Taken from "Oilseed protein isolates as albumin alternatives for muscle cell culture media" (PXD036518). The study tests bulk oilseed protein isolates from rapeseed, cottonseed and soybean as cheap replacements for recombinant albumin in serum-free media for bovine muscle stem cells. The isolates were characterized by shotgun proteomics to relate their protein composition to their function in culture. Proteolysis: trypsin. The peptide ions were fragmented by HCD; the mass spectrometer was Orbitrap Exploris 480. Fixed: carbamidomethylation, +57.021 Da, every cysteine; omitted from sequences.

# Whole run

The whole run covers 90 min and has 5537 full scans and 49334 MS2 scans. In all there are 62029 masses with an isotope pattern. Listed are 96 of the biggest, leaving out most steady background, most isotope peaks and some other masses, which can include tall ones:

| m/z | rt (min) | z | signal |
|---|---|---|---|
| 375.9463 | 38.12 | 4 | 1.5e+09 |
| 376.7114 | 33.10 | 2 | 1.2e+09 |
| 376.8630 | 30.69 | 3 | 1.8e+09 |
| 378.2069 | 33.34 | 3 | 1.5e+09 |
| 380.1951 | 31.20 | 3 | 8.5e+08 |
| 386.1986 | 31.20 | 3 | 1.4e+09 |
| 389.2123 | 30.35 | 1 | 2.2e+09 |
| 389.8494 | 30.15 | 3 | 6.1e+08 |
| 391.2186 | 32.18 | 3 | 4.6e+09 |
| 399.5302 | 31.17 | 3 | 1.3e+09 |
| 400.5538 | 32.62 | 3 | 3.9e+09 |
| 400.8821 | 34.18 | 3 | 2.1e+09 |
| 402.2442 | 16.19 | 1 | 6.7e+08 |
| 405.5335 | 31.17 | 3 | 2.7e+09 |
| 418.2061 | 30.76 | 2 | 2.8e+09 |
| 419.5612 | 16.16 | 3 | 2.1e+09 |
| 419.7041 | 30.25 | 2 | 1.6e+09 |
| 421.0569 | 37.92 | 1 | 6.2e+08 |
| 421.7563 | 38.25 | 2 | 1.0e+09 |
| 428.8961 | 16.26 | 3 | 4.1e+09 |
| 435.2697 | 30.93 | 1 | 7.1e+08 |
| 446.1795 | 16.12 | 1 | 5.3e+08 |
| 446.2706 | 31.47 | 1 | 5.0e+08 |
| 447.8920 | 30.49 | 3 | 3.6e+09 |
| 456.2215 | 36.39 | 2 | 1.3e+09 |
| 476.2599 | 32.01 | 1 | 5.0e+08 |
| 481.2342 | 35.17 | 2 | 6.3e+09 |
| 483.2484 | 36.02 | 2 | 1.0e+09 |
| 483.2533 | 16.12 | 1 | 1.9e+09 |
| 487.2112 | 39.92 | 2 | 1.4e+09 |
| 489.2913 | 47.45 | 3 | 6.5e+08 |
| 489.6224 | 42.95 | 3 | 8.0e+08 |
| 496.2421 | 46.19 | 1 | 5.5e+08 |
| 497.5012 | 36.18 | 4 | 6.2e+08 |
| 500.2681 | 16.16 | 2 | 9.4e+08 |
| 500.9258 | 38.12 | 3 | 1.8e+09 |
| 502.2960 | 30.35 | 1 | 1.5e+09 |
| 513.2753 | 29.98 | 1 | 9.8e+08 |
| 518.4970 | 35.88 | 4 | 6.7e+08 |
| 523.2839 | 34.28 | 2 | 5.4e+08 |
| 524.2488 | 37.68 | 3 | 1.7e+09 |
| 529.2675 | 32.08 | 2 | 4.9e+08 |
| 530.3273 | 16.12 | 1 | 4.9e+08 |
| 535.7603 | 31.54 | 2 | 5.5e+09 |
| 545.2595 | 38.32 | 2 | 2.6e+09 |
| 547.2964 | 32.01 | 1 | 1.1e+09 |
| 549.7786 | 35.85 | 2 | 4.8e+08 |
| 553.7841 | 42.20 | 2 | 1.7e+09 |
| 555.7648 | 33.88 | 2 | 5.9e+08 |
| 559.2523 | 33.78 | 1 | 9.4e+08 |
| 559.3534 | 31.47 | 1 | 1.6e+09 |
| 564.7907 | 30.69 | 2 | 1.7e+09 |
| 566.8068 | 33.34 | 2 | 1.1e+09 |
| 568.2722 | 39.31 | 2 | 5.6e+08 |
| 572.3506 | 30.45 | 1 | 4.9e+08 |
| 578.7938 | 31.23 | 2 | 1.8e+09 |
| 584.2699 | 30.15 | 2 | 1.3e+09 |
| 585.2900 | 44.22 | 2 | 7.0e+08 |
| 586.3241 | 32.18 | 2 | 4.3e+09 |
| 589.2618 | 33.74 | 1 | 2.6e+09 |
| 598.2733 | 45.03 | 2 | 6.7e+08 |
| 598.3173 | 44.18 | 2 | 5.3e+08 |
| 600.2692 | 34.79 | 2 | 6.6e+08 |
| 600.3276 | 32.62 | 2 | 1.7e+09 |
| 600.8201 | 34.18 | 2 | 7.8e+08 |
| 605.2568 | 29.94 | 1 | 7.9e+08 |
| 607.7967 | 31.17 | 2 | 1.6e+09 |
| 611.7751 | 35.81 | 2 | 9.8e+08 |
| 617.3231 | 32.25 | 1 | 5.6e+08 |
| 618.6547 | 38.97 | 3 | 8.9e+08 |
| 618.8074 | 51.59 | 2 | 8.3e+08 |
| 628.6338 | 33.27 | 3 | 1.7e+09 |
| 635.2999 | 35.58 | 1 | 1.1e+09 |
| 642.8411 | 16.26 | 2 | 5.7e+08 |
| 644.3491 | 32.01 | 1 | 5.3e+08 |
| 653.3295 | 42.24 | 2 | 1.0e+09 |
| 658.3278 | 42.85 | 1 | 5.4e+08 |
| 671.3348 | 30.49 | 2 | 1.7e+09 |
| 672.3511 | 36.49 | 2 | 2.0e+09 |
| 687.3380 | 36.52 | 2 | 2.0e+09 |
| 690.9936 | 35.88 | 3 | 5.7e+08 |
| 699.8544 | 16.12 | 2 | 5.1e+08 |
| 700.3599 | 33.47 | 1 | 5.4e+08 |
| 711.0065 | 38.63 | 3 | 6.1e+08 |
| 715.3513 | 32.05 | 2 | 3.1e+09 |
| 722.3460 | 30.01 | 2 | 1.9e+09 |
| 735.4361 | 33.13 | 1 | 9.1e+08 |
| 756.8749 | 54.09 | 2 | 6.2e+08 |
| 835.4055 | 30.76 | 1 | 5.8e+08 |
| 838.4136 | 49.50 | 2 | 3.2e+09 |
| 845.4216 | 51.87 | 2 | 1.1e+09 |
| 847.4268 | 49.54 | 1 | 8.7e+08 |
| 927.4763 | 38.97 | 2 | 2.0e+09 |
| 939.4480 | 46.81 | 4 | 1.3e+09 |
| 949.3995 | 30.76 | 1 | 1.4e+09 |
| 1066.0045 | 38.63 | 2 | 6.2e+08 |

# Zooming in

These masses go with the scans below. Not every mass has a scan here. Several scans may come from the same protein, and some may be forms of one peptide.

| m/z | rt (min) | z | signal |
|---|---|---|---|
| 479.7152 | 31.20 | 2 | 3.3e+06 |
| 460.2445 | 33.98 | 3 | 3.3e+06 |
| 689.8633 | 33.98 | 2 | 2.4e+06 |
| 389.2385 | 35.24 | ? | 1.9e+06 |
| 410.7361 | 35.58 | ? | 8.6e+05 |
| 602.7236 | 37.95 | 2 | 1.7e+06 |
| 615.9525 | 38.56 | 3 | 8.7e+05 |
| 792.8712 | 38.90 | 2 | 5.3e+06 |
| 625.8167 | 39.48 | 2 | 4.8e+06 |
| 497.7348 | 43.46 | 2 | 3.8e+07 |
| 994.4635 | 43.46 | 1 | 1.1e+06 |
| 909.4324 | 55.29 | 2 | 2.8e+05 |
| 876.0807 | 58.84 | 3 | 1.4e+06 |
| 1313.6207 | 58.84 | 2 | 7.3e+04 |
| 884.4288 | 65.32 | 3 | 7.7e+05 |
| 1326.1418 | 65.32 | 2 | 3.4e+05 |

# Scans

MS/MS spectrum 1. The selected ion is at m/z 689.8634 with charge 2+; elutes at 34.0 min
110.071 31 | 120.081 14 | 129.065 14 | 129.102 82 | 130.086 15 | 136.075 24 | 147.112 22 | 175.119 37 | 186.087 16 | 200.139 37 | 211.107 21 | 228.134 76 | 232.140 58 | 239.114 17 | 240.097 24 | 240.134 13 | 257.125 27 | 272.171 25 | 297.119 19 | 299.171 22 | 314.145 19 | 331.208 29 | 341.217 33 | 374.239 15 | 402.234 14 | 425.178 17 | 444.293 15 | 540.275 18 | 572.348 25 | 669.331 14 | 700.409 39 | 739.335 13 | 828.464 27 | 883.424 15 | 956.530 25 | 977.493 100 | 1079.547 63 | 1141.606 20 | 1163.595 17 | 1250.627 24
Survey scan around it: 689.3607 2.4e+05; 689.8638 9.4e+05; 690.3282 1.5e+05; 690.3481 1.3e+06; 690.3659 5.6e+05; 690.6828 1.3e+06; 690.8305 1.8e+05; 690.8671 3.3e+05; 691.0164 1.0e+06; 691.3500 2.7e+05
Peptide: KSSVPEQLEYAK
Estimated probability: 0.90
From: Oleosin (DARMORV10_C06P19050.1, A0A816Q7W7)
What each peak is:
110.071 31 <none> | 120.081 14 <none> | 129.065 14 <none> | 129.102 82 <y1-18> | 130.086 15 <y1-17> | 136.075 24 <imm Y> | 147.112 22 <y1> | 175.119 37 <none> | 186.087 16 <none> | 200.139 37 <y2-18> | 211.107 21 <none> | 228.134 76 <none> | 232.140 58 <none> | 239.114 17 <none> | 240.097 24 <none> | 240.134 13 <none> | 257.125 27 <none> | 272.171 25 <none> | 297.119 19 <none> | 299.171 22 <none> | 314.145 19 <none> | 331.208 29 <none> | 341.217 33 <none> | 374.239 15 <a4> | 402.234 14 <b4> | 425.178 17 <none> | 444.293 15 <none> | 540.275 18 <none> | 572.348 25 <none> | 669.331 14 <none> | 700.409 39 <none> | 739.335 13 <none> | 828.464 27 <none> | 883.424 15 <none> | 956.530 25 <none> | 977.493 100 <y8> | 1079.547 63 <none> | 1141.606 20 <none> | 1163.595 17 <y10> | 1250.627 24 <y11>
Probably mixed in: VQQQGQMQGQQQQQIVGR, 3+, precursor 690.35. Ions: 175.12 [y1], 228.13 [b2], 232.14 [y2], 331.21 [y3], 444.29 [y4], 572.35 [y5], 669.33 [b6], 700.41 [y6], 828.46 [y7], 956.53 [y8], 1141.61 [y10]

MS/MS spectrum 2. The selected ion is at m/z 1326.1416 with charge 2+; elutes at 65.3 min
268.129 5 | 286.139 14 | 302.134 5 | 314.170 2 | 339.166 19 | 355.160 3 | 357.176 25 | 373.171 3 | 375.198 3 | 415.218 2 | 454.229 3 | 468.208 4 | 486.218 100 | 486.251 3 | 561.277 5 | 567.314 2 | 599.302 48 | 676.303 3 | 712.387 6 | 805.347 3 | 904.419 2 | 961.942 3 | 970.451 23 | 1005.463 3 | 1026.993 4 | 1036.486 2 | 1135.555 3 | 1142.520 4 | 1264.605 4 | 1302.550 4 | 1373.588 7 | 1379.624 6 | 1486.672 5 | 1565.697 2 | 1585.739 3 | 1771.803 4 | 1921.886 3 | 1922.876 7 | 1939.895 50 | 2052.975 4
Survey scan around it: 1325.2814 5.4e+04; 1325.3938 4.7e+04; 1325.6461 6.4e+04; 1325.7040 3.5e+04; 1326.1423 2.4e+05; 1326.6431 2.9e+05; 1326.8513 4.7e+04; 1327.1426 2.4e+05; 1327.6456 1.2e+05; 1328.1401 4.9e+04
Peptide: [Acetyl]-AATAELIPAGEVIACHTVEDWNNK
Estimated probability: 0.99
From: a variant or close relative of Thioredoxin H-type 1 (THL-1, P68177)
What each peak is:
268.129 5 <b3-18> | 286.139 14 <b3> | 302.134 5 <internal-TAE> | 314.170 2 <internal-AEL> | 339.166 19 <b4-18> | 355.160 3 <internal-PAGE> | 357.176 25 <b4> | 373.171 3 <internal-ATAE> | 375.198 3 <y3> | 415.218 2 <internal-TAEL> | 454.229 3 <internal-PAGEV> | 468.208 4 <b5-18> | 486.218 100 <b5> | 486.251 3 <none> | 561.277 5 <y4> | 567.314 2 <internal-PAGEVI> | 599.302 48 <b6> | 676.303 3 <y5> | 712.387 6 <b7> | 805.347 3 <y6> | 904.419 2 <y7> | 961.942 3 <y17-17(2+)> | 970.451 23 <y17(2+)> | 1005.463 3 <y8> | 1026.993 4 <y18(2+)> | 1036.486 2 <none> | 1135.555 3 <none> | 1142.520 4 <y9> | 1264.605 4 <none> | 1302.550 4 <y10> | 1373.588 7 <y11> | 1379.624 6 <none> | 1486.672 5 <y12> | 1565.697 2 <none> | 1585.739 3 <y13> | 1771.803 4 <y15> | 1921.886 3 <y17-18> | 1922.876 7 <y17-17> | 1939.895 50 <y17> | 2052.975 4 <y18>

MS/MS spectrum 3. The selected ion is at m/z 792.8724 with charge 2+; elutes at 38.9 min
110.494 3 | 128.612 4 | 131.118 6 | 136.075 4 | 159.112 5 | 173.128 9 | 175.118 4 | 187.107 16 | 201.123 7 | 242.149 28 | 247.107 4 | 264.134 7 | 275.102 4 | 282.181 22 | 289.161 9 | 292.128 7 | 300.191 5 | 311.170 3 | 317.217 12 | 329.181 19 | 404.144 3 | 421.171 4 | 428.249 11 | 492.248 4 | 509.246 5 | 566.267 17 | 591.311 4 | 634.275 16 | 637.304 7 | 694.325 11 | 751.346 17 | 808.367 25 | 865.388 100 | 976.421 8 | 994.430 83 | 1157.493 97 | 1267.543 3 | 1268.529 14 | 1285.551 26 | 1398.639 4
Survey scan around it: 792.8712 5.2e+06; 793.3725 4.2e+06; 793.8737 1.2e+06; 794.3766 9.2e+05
Peptide: VSIQYEGGGGAGGYGGR
Estimated probability: 0.99
From: Oleosin (DARMORV10_C06P19050.1, A0A816Q7W7)
What each peak is:
110.494 3 <none> | 128.612 4 <none> | 131.118 6 <none> | 136.075 4 <imm Y> | 159.112 5 <a2> | 173.128 9 <internal-SI-28> | 175.118 4 <y1> | 187.107 16 <b2> | 201.123 7 <internal-SI> | 242.149 28 <internal-IQ> | 247.107 4 <none> | 264.134 7 <internal-QY-28> | 275.102 4 <none> | 282.181 22 <b3-18> | 289.161 9 <y3> | 292.128 7 <internal-QY> | 300.191 5 <b3> | 311.170 3 <internal-SIQ-18> | 317.217 12 <none> | 329.181 19 <internal-SIQ> | 404.144 3 <none> | 421.171 4 <internal-QYE> | 428.249 11 <b4> | 492.248 4 <none> | 509.246 5 <y5> | 566.267 17 <y6> | 591.311 4 <b5> | 634.275 16 <y14-18(2+)> | 637.304 7 <y7> | 694.325 11 <y8> | 751.346 17 <y9> | 808.367 25 <y10> | 865.388 100 <y11> | 976.421 8 <y12-18> | 994.430 83 <y12> | 1157.493 97 <y13> | 1267.543 3 <y14-18> | 1268.529 14 <y14-17> | 1285.551 26 <y14> | 1398.639 4 <y15>

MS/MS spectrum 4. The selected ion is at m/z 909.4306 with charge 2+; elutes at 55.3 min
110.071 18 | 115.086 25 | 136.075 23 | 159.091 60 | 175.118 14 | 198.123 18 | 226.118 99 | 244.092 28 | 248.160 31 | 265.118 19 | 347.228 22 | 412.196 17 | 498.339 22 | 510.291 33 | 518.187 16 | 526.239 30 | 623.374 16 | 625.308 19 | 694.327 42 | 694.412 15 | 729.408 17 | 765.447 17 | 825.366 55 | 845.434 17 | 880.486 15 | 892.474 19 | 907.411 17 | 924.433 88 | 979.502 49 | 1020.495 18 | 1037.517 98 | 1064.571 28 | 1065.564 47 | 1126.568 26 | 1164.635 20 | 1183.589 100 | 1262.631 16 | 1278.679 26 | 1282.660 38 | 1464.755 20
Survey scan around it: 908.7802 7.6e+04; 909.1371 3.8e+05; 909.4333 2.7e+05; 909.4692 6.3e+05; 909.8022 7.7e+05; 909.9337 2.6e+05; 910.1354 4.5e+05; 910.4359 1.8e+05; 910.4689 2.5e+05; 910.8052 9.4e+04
Peptide: EYGGEVGFSYCAPLIR
Estimated probability: 0.99
From: Uncharacterized protein (HID58_016500, A0ABQ8DPV7)
What each peak is:
110.071 18 <none> | 115.086 25 <none> | 136.075 23 <imm Y> | 159.091 60 <none> | 175.118 14 <y1> | 198.123 18 <none> | 226.118 99 <none> | 244.092 28 <internal-GGE> | 248.160 31 <none> | 265.118 19 <a2> | 347.228 22 <none> | 412.196 17 <none> | 498.339 22 <y4> | 510.291 33 <none> | 518.187 16 <b5-18> | 526.239 30 <none> | 623.374 16 <none> | 625.308 19 <none> | 694.327 42 <none> | 694.412 15 <none> | 729.408 17 <y6> | 765.447 17 <none> | 825.366 55 <none> | 845.434 17 <none> | 880.486 15 <none> | 892.474 19 <y7> | 907.411 17 <none> | 924.433 88 <none> | 979.502 49 <y8> | 1020.495 18 <none> | 1037.517 98 <none> | 1064.571 28 <none> | 1065.564 47 <none> | 1126.568 26 <y9> | 1164.635 20 <none> | 1183.589 100 <y10> | 1262.631 16 <none> | 1278.679 26 <none> | 1282.660 38 <y11> | 1464.755 20 <none>

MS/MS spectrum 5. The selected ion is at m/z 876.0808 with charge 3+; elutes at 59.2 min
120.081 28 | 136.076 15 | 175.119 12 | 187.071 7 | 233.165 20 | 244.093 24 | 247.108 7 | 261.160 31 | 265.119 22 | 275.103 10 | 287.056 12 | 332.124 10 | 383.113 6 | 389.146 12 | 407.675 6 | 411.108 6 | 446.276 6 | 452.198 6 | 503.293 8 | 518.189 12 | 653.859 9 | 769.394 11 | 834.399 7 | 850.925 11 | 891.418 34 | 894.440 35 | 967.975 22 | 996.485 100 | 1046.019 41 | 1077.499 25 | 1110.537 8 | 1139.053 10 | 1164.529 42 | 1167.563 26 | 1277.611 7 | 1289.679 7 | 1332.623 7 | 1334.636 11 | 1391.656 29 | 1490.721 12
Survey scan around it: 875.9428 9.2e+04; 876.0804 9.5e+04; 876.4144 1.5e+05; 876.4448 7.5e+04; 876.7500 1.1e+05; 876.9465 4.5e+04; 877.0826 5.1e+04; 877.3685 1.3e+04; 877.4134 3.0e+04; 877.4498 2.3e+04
Peptide: EYGGEVGFSYCAPLIRPTFCFR
Estimated probability: 0.99
From: Uncharacterized protein (HID58_016500, A0ABQ8DPV7)
What each peak is:
120.081 28 <imm F> | 136.076 15 <imm Y> | 175.119 12 <y1> | 187.071 7 <internal-GE> | 233.165 20 <none> | 244.093 24 <internal-GGE> | 247.108 7 <none> | 261.160 31 <none> | 265.119 22 <a2> | 275.103 10 <b2-18> | 287.056 12 <none> | 332.124 10 <b3-18> | 383.113 6 <none> | 389.146 12 <b4-18> | 407.675 6 <none> | 411.108 6 <none> | 446.276 6 <none> | 452.198 6 <none> | 503.293 8 <none> | 518.189 12 <b5-18> | 653.859 9 <y10(2+)> | 769.394 11 <y12(2+)> | 834.399 7 <none> | 850.925 11 <y13(2+)> | 891.418 34 <b16-18(2+)> | 894.440 35 <y14(2+)> | 967.975 22 <y15(2+)> | 996.485 100 <y16(2+)> | 1046.019 41 <y17(2+)> | 1077.499 25 <none> | 1110.537 8 <y18(2+)> | 1139.053 10 <y19(2+)> | 1164.529 42 <none> | 1167.563 26 <y20(2+)> | 1277.611 7 <none> | 1289.679 7 <y10-17> | 1332.623 7 <none> | 1334.636 11 <none> | 1391.656 29 <none> | 1490.721 12 <none>
Probably mixed in: LFVGGLSWGTDDQSLR, 2+, precursor 875.94. Ions: 261.16 [b2], 503.29 [y4], 834.40 [y7], 1077.50 [y9], 1164.53 [y10], 1277.61 [y11], 1334.64 [y12], 1391.66 [y13], 1490.72 [y14]

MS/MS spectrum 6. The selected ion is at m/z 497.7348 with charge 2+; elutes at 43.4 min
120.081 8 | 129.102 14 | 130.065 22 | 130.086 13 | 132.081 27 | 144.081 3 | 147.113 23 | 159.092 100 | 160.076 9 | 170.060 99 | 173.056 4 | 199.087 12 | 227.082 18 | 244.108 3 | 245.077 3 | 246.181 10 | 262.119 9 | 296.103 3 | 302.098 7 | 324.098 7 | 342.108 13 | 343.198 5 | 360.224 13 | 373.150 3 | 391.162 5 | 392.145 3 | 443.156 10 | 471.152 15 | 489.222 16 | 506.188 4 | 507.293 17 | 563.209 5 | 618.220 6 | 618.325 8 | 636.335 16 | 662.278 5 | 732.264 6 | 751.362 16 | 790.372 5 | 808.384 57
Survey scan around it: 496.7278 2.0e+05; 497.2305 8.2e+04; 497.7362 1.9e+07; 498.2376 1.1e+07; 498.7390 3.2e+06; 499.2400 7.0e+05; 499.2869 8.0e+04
Peptide: WGDEFNVK
Estimated probability: 0.99
From: Uncharacterized protein (HID58_016500, A0ABQ8DPV7)
What each peak is:
120.081 8 <imm F> | 129.102 14 <y1-18> | 130.065 22 <none> | 130.086 13 <y1-17> | 132.081 27 <none> | 144.081 3 <none> | 147.113 23 <y1> | 159.092 100 <imm W> | 160.076 9 <none> | 170.060 99 <none> | 173.056 4 <internal-GD> | 199.087 12 <none> | 227.082 18 <none> | 244.108 3 <b2> | 245.077 3 <internal-DE> | 246.181 10 <y2> | 262.119 9 <internal-FN> | 296.103 3 <none> | 302.098 7 <internal-GDE> | 324.098 7 <none> | 342.108 13 <none> | 343.198 5 <y3-17> | 360.224 13 <y3> | 373.150 3 <internal-EFN-18> | 391.162 5 <internal-EFN> | 392.145 3 <internal-DEF> | 443.156 10 <none> | 471.152 15 <none> | 489.222 16 <precursor-17(2+)> | 506.188 4 <internal-DEFN> | 507.293 17 <y4> | 563.209 5 <none> | 618.220 6 <none> | 618.325 8 <y5-18> | 636.335 16 <y5> | 662.278 5 <none> | 732.264 6 <b6-17> | 751.362 16 <y6> | 790.372 5 <y7-18> | 808.384 57 <y7>

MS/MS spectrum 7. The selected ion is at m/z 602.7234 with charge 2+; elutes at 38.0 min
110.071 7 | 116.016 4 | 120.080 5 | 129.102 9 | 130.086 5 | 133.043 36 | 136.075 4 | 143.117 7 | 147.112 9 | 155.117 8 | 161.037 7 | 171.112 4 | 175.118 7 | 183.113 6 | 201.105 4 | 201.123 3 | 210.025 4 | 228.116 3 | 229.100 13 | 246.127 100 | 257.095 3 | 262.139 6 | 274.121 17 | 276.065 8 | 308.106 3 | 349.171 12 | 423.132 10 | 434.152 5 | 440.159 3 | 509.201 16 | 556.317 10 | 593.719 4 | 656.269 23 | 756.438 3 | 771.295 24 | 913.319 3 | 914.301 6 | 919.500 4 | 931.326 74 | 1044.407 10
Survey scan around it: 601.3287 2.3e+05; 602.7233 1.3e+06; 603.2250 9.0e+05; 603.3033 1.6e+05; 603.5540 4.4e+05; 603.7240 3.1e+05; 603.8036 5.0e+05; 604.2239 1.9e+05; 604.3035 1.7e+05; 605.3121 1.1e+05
Peptide: CLCDFCSDK
Estimated probability: 0.99
From: Uncharacterized protein (HID58_016500, A0ABQ8DPV7)
What each peak is:
110.071 7 <none> | 116.016 4 <none> | 120.080 5 <imm F> | 129.102 9 <y1-18> | 130.086 5 <y1-17> | 133.043 36 <a1> | 136.075 4 <none> | 143.117 7 <none> | 147.112 9 <y1> | 155.117 8 <none> | 161.037 7 <none> | 171.112 4 <none> | 175.118 7 <none> | 183.113 6 <none> | 201.105 4 <none> | 201.123 3 <none> | 210.025 4 <none> | 228.116 3 <none> | 229.100 13 <none> | 246.127 100 <a2> | 257.095 3 <none> | 262.139 6 <y2> | 274.121 17 <b2> | 276.065 8 <internal-CD> | 308.106 3 <internal-FC> | 349.171 12 <y3> | 423.132 10 <internal-CDF> | 434.152 5 <b3> | 440.159 3 <none> | 509.201 16 <y4> | 556.317 10 <none> | 593.719 4 <precursor-18(2+)> | 656.269 23 <y5> | 756.438 3 <none> | 771.295 24 <y6> | 913.319 3 <y7-18> | 914.301 6 <y7-17> | 919.500 4 <none> | 931.326 74 <y7> | 1044.407 10 <y8>

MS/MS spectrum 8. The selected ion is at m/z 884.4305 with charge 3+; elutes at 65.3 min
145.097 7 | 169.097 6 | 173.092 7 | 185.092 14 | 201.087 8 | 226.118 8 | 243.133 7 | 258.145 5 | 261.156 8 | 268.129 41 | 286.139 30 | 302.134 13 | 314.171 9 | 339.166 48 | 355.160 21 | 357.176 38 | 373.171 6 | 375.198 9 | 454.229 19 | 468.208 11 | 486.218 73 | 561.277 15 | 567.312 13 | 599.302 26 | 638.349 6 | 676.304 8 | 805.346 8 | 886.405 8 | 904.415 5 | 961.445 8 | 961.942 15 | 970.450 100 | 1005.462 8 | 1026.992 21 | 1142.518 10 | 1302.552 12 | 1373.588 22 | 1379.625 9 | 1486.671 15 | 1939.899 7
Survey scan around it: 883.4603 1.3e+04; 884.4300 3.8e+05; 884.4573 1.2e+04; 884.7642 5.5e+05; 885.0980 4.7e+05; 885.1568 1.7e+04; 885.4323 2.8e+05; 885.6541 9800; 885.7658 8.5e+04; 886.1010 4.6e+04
The same neutral mass as scan 2, at another charge and at about the same time. Recurring here: scan 2's y8, y9, y10, y11, y12, y17, y17(2+) and y18(2+).
Peptide: [Acetyl]-AATAELIPAGEVIACHTVEDWNNK
Estimated probability: 0.99
From: a variant or close relative of Thioredoxin H-type 1 (THL-1, P68177)
What each peak is:
145.097 7 <internal-AT-28> | 169.097 6 <internal-PA> | 173.092 7 <internal-AT> | 185.092 14 <b2> | 201.087 8 <internal-AE> | 226.118 8 <internal-PAG> | 243.133 7 <internal-EL> | 258.145 5 <a3> | 261.156 8 <y2> | 268.129 41 <b3-18> | 286.139 30 <b3> | 302.134 13 <internal-TAE> | 314.171 9 <internal-AEL> | 339.166 48 <b4-18> | 355.160 21 <internal-PAGE> | 357.176 38 <b4> | 373.171 6 <internal-ATAE> | 375.198 9 <y3> | 454.229 19 <internal-PAGEV> | 468.208 11 <b5-18> | 486.218 73 <b5> | 561.277 15 <y4> | 567.312 13 <internal-PAGEVI> | 599.302 26 <b6> | 638.349 6 <none> | 676.304 8 <y5> | 805.346 8 <y6> | 886.405 8 <y15(2+)> | 904.415 5 <y7> | 961.445 8 <y17-18(2+)> | 961.942 15 <y17-17(2+)> | 970.450 100 <y17(2+)> | 1005.462 8 <y8> | 1026.992 21 <y18(2+)> | 1142.518 10 <y9> | 1302.552 12 <y10> | 1373.588 22 <y11> | 1379.625 9 <none> | 1486.671 15 <y12> | 1939.899 7 <y17>

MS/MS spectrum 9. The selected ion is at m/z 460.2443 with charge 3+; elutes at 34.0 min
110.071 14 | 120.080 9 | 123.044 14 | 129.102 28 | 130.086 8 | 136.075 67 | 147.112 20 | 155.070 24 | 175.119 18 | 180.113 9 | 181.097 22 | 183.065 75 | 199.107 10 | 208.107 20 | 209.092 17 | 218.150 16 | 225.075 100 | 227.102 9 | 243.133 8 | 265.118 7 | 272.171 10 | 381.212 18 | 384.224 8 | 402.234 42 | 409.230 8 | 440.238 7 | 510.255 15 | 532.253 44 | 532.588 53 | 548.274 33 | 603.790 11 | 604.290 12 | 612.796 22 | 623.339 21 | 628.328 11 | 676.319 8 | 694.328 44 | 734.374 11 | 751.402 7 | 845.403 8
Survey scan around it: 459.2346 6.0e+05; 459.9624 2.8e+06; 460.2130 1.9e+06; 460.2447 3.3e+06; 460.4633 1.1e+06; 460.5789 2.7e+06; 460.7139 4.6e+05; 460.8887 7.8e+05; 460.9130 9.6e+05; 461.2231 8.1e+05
Peptide: KSSVPEQLEYAK
Estimated probability: 0.99
From: Oleosin (DARMORV10_C06P19050.1, A0A816Q7W7)
What each peak is:
110.071 14 <none> | 120.080 9 <none> | 123.044 14 <none> | 129.102 28 <y1-18> | 130.086 8 <y1-17> | 136.075 67 <imm Y> | 147.112 20 <y1> | 155.070 24 <none> | 175.119 18 <none> | 180.113 9 <none> | 181.097 22 <none> | 183.065 75 <none> | 199.107 10 <b2-17> | 208.107 20 <none> | 209.092 17 <none> | 218.150 16 <y2> | 225.075 100 <none> | 227.102 9 <none> | 243.133 8 <none> | 265.118 7 <none> | 272.171 10 <none> | 381.212 18 <y3> | 384.224 8 <b4-18> | 402.234 42 <b4> | 409.230 8 <none> | 440.238 7 <none> | 510.255 15 <y4> | 532.253 44 <none> | 532.588 53 <none> | 548.274 33 <none> | 603.790 11 <none> | 604.290 12 <none> | 612.796 22 <none> | 623.339 21 <y5> | 628.328 11 <b6> | 676.319 8 <none> | 694.328 44 <none> | 734.374 11 <y6-17> | 751.402 7 <y6> | 845.403 8 <none>

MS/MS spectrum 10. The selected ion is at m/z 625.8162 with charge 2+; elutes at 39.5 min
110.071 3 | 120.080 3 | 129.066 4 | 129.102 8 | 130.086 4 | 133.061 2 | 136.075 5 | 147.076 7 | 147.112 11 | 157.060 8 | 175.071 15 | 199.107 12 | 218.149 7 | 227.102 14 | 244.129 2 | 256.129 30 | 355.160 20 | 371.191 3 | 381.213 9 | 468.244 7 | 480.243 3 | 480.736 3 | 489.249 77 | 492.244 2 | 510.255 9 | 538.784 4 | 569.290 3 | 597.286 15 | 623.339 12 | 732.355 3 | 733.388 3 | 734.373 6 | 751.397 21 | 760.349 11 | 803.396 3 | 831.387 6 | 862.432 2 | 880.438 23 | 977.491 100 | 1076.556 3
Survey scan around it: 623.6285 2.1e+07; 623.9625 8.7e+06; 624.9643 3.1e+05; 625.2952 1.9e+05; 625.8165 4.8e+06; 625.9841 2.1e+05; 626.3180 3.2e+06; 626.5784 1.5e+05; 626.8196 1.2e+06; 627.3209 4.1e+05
Against scan 9, this peptide measures about 128.09 Da lighter. Shared peaks include that scan's y1, y2, y3, y4, y5 and y6.
Peptide: SSVPEQLEYAK
Estimated probability: 0.99
From: Oleosin (DARMORV10_C06P19050.1, A0A816Q7W7)
What each peak is:
110.071 3 <none> | 120.080 3 <none> | 129.066 4 <none> | 129.102 8 <y1-18> | 130.086 4 <y1-17> | 133.061 2 <none> | 136.075 5 <imm Y> | 147.076 7 <a2> | 147.112 11 <y1> | 157.060 8 <b2-18> | 175.071 15 <b2> | 199.107 12 <internal-PE-28> | 218.149 7 <y2> | 227.102 14 <internal-PE> | 244.129 2 <none> | 256.129 30 <b3-18> | 355.160 20 <internal-PEQ> | 371.191 3 <b4> | 381.213 9 <y3> | 468.244 7 <internal-PEQL> | 480.243 3 <y8-18(2+)> | 480.736 3 <y8-17(2+)> | 489.249 77 <y8(2+)> | 492.244 2 <y4-18> | 510.255 9 <y4> | 538.784 4 <y9(2+)> | 569.290 3 <none> | 597.286 15 <internal-PEQLE> | 623.339 12 <y5> | 732.355 3 <none> | 733.388 3 <y6-18> | 734.373 6 <y6-17> | 751.397 21 <y6> | 760.349 11 <internal-PEQLEY> | 803.396 3 <none> | 831.387 6 <none> | 862.432 2 <y7-18> | 880.438 23 <y7> | 977.491 100 <y8> | 1076.556 3 <y9>

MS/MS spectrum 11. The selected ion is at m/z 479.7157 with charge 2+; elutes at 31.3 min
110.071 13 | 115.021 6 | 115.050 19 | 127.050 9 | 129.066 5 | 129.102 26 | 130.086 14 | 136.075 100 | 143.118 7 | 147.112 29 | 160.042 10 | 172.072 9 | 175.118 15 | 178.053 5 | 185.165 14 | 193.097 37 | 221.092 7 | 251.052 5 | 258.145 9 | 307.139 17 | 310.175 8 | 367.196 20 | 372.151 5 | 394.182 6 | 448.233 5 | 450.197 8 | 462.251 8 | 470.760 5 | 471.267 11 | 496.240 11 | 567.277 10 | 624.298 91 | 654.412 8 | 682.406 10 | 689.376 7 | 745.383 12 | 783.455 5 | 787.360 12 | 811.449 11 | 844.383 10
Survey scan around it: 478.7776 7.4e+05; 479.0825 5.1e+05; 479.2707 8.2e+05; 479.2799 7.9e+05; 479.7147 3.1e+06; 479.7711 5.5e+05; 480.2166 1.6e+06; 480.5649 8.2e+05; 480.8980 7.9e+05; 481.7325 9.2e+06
Peptide: GGGYGAEGYK
Estimated probability: 0.99
From: Oleosin (DARMORV10_C06P19050.1, A0A816Q7W7)
What each peak is:
110.071 13 <none> | 115.021 6 <none> | 115.050 19 <b2> | 127.050 9 <none> | 129.066 5 <internal-GA> | 129.102 26 <y1-18> | 130.086 14 <y1-17> | 136.075 100 <imm Y> | 143.118 7 <none> | 147.112 29 <y1> | 160.042 10 <none> | 172.072 9 <b3> | 175.118 15 <none> | 178.053 5 <none> | 185.165 14 <none> | 193.097 37 <internal-GY-28> | 221.092 7 <internal-GY> | 251.052 5 <none> | 258.145 9 <none> | 307.139 17 <none> | 310.175 8 <y2> | 367.196 20 <y3> | 372.151 5 <none> | 394.182 6 <y7(2+)> | 448.233 5 <none> | 450.197 8 <none> | 462.251 8 <none> | 470.760 5 <none> | 471.267 11 <none> | 496.240 11 <y4> | 567.277 10 <y5> | 624.298 91 <y6> | 654.412 8 <none> | 682.406 10 <none> | 689.376 7 <none> | 745.383 12 <none> | 783.455 5 <none> | 787.360 12 <y7> | 811.449 11 <none> | 844.383 10 <y8>

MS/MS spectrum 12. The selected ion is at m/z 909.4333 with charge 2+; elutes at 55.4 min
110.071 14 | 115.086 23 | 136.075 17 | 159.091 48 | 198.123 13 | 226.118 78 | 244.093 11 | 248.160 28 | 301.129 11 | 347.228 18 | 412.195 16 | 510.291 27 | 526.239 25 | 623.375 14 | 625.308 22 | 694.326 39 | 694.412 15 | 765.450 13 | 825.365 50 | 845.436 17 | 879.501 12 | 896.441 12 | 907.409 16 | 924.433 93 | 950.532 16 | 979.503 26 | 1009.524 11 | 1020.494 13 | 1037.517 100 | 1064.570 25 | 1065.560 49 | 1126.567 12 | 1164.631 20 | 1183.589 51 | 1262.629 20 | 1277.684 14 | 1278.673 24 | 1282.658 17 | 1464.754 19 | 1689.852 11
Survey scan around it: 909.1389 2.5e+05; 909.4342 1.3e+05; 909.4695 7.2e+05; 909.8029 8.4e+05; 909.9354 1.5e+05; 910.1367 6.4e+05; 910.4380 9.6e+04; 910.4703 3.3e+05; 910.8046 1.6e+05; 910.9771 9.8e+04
The same precursor as scan 4 and at about the same time. Recurring here: scan 4's y8, y9, y10 and y11.
Peptide: EYGGEVGFSYCAPLIR
Estimated probability: 0.80
Alternative assignments: something else [0.20]
From: Uncharacterized protein (HID58_016500, A0ABQ8DPV7), if the peptide is right
What each peak is:
110.071 14 <none> | 115.086 23 <none> | 136.075 17 <imm Y> | 159.091 48 <none> | 198.123 13 <none> | 226.118 78 <none> | 244.093 11 <none> | 248.160 28 <none> | 301.129 11 <none> | 347.228 18 <none> | 412.195 16 <none> | 510.291 27 <none> | 526.239 25 <none> | 623.375 14 <none> | 625.308 22 <none> | 694.326 39 <none> | 694.412 15 <none> | 765.450 13 <none> | 825.365 50 <none> | 845.436 17 <none> | 879.501 12 <none> | 896.441 12 <none> | 907.409 16 <none> | 924.433 93 <none> | 950.532 16 <none> | 979.503 26 <y8> | 1009.524 11 <none> | 1020.494 13 <none> | 1037.517 100 <none> | 1064.570 25 <none> | 1065.560 49 <none> | 1126.567 12 <y9> | 1164.631 20 <none> | 1183.589 51 <y10> | 1262.629 20 <none> | 1277.684 14 <none> | 1278.673 24 <none> | 1282.658 17 <y11> | 1464.754 19 <none> | 1689.852 11 <none>

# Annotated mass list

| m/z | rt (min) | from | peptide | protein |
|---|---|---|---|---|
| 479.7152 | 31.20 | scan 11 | GGGYGAEGYK | Oleosin (A0A816Q7W7) |
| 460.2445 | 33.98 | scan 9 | KSSVPEQLEYAK | Oleosin (A0A816Q7W7) |
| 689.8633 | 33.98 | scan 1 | KSSVPEQLEYAK | Oleosin (A0A816Q7W7) |
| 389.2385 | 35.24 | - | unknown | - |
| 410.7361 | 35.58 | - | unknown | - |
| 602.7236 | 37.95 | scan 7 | CLCDFCSDK | Uncharacterized protein (A0ABQ8DPV7) |
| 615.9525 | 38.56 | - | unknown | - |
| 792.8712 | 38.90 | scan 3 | VSIQYEGGGGAGGYGGR | Oleosin (A0A816Q7W7) |
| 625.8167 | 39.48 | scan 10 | SSVPEQLEYAK | Oleosin (A0A816Q7W7) |
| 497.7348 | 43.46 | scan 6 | WGDEFNVK | Uncharacterized protein (A0ABQ8DPV7) |
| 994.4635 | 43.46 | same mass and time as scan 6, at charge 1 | WGDEFNVK | Uncharacterized protein (A0ABQ8DPV7) |
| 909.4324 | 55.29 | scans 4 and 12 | EYGGEVGFSYCAPLIR | Uncharacterized protein (A0ABQ8DPV7) |
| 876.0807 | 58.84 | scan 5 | EYGGEVGFSYCAPLIRPTFCFR | Uncharacterized protein (A0ABQ8DPV7) |
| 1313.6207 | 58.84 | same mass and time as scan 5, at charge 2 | EYGGEVGFSYCAPLIRPTFCFR | Uncharacterized protein (A0ABQ8DPV7) |
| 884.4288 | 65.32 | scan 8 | [Acetyl]-AATAELIPAGEVIACHTVEDWNNK | a variant or close relative of THL-1 |
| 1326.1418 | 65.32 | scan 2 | [Acetyl]-AATAELIPAGEVIACHTVEDWNNK | a variant or close relative of THL-1 |

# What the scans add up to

- Scans 1, 3, 9, 10 and 11: 4 peptides of Oleosin (DARMORV10_C06P19050.1, A0A816Q7W7). These scans cover residues 25-51 and 146-157 of its 210 residues.
- Scans 4, 5, 6 and 7: 4 peptides of Uncharacterized protein (HID58_016500, A0ABQ8DPV7). These scans cover residues 1374-1395 and 1410-1426 of its 1512 residues. Scan 12 may belong here too.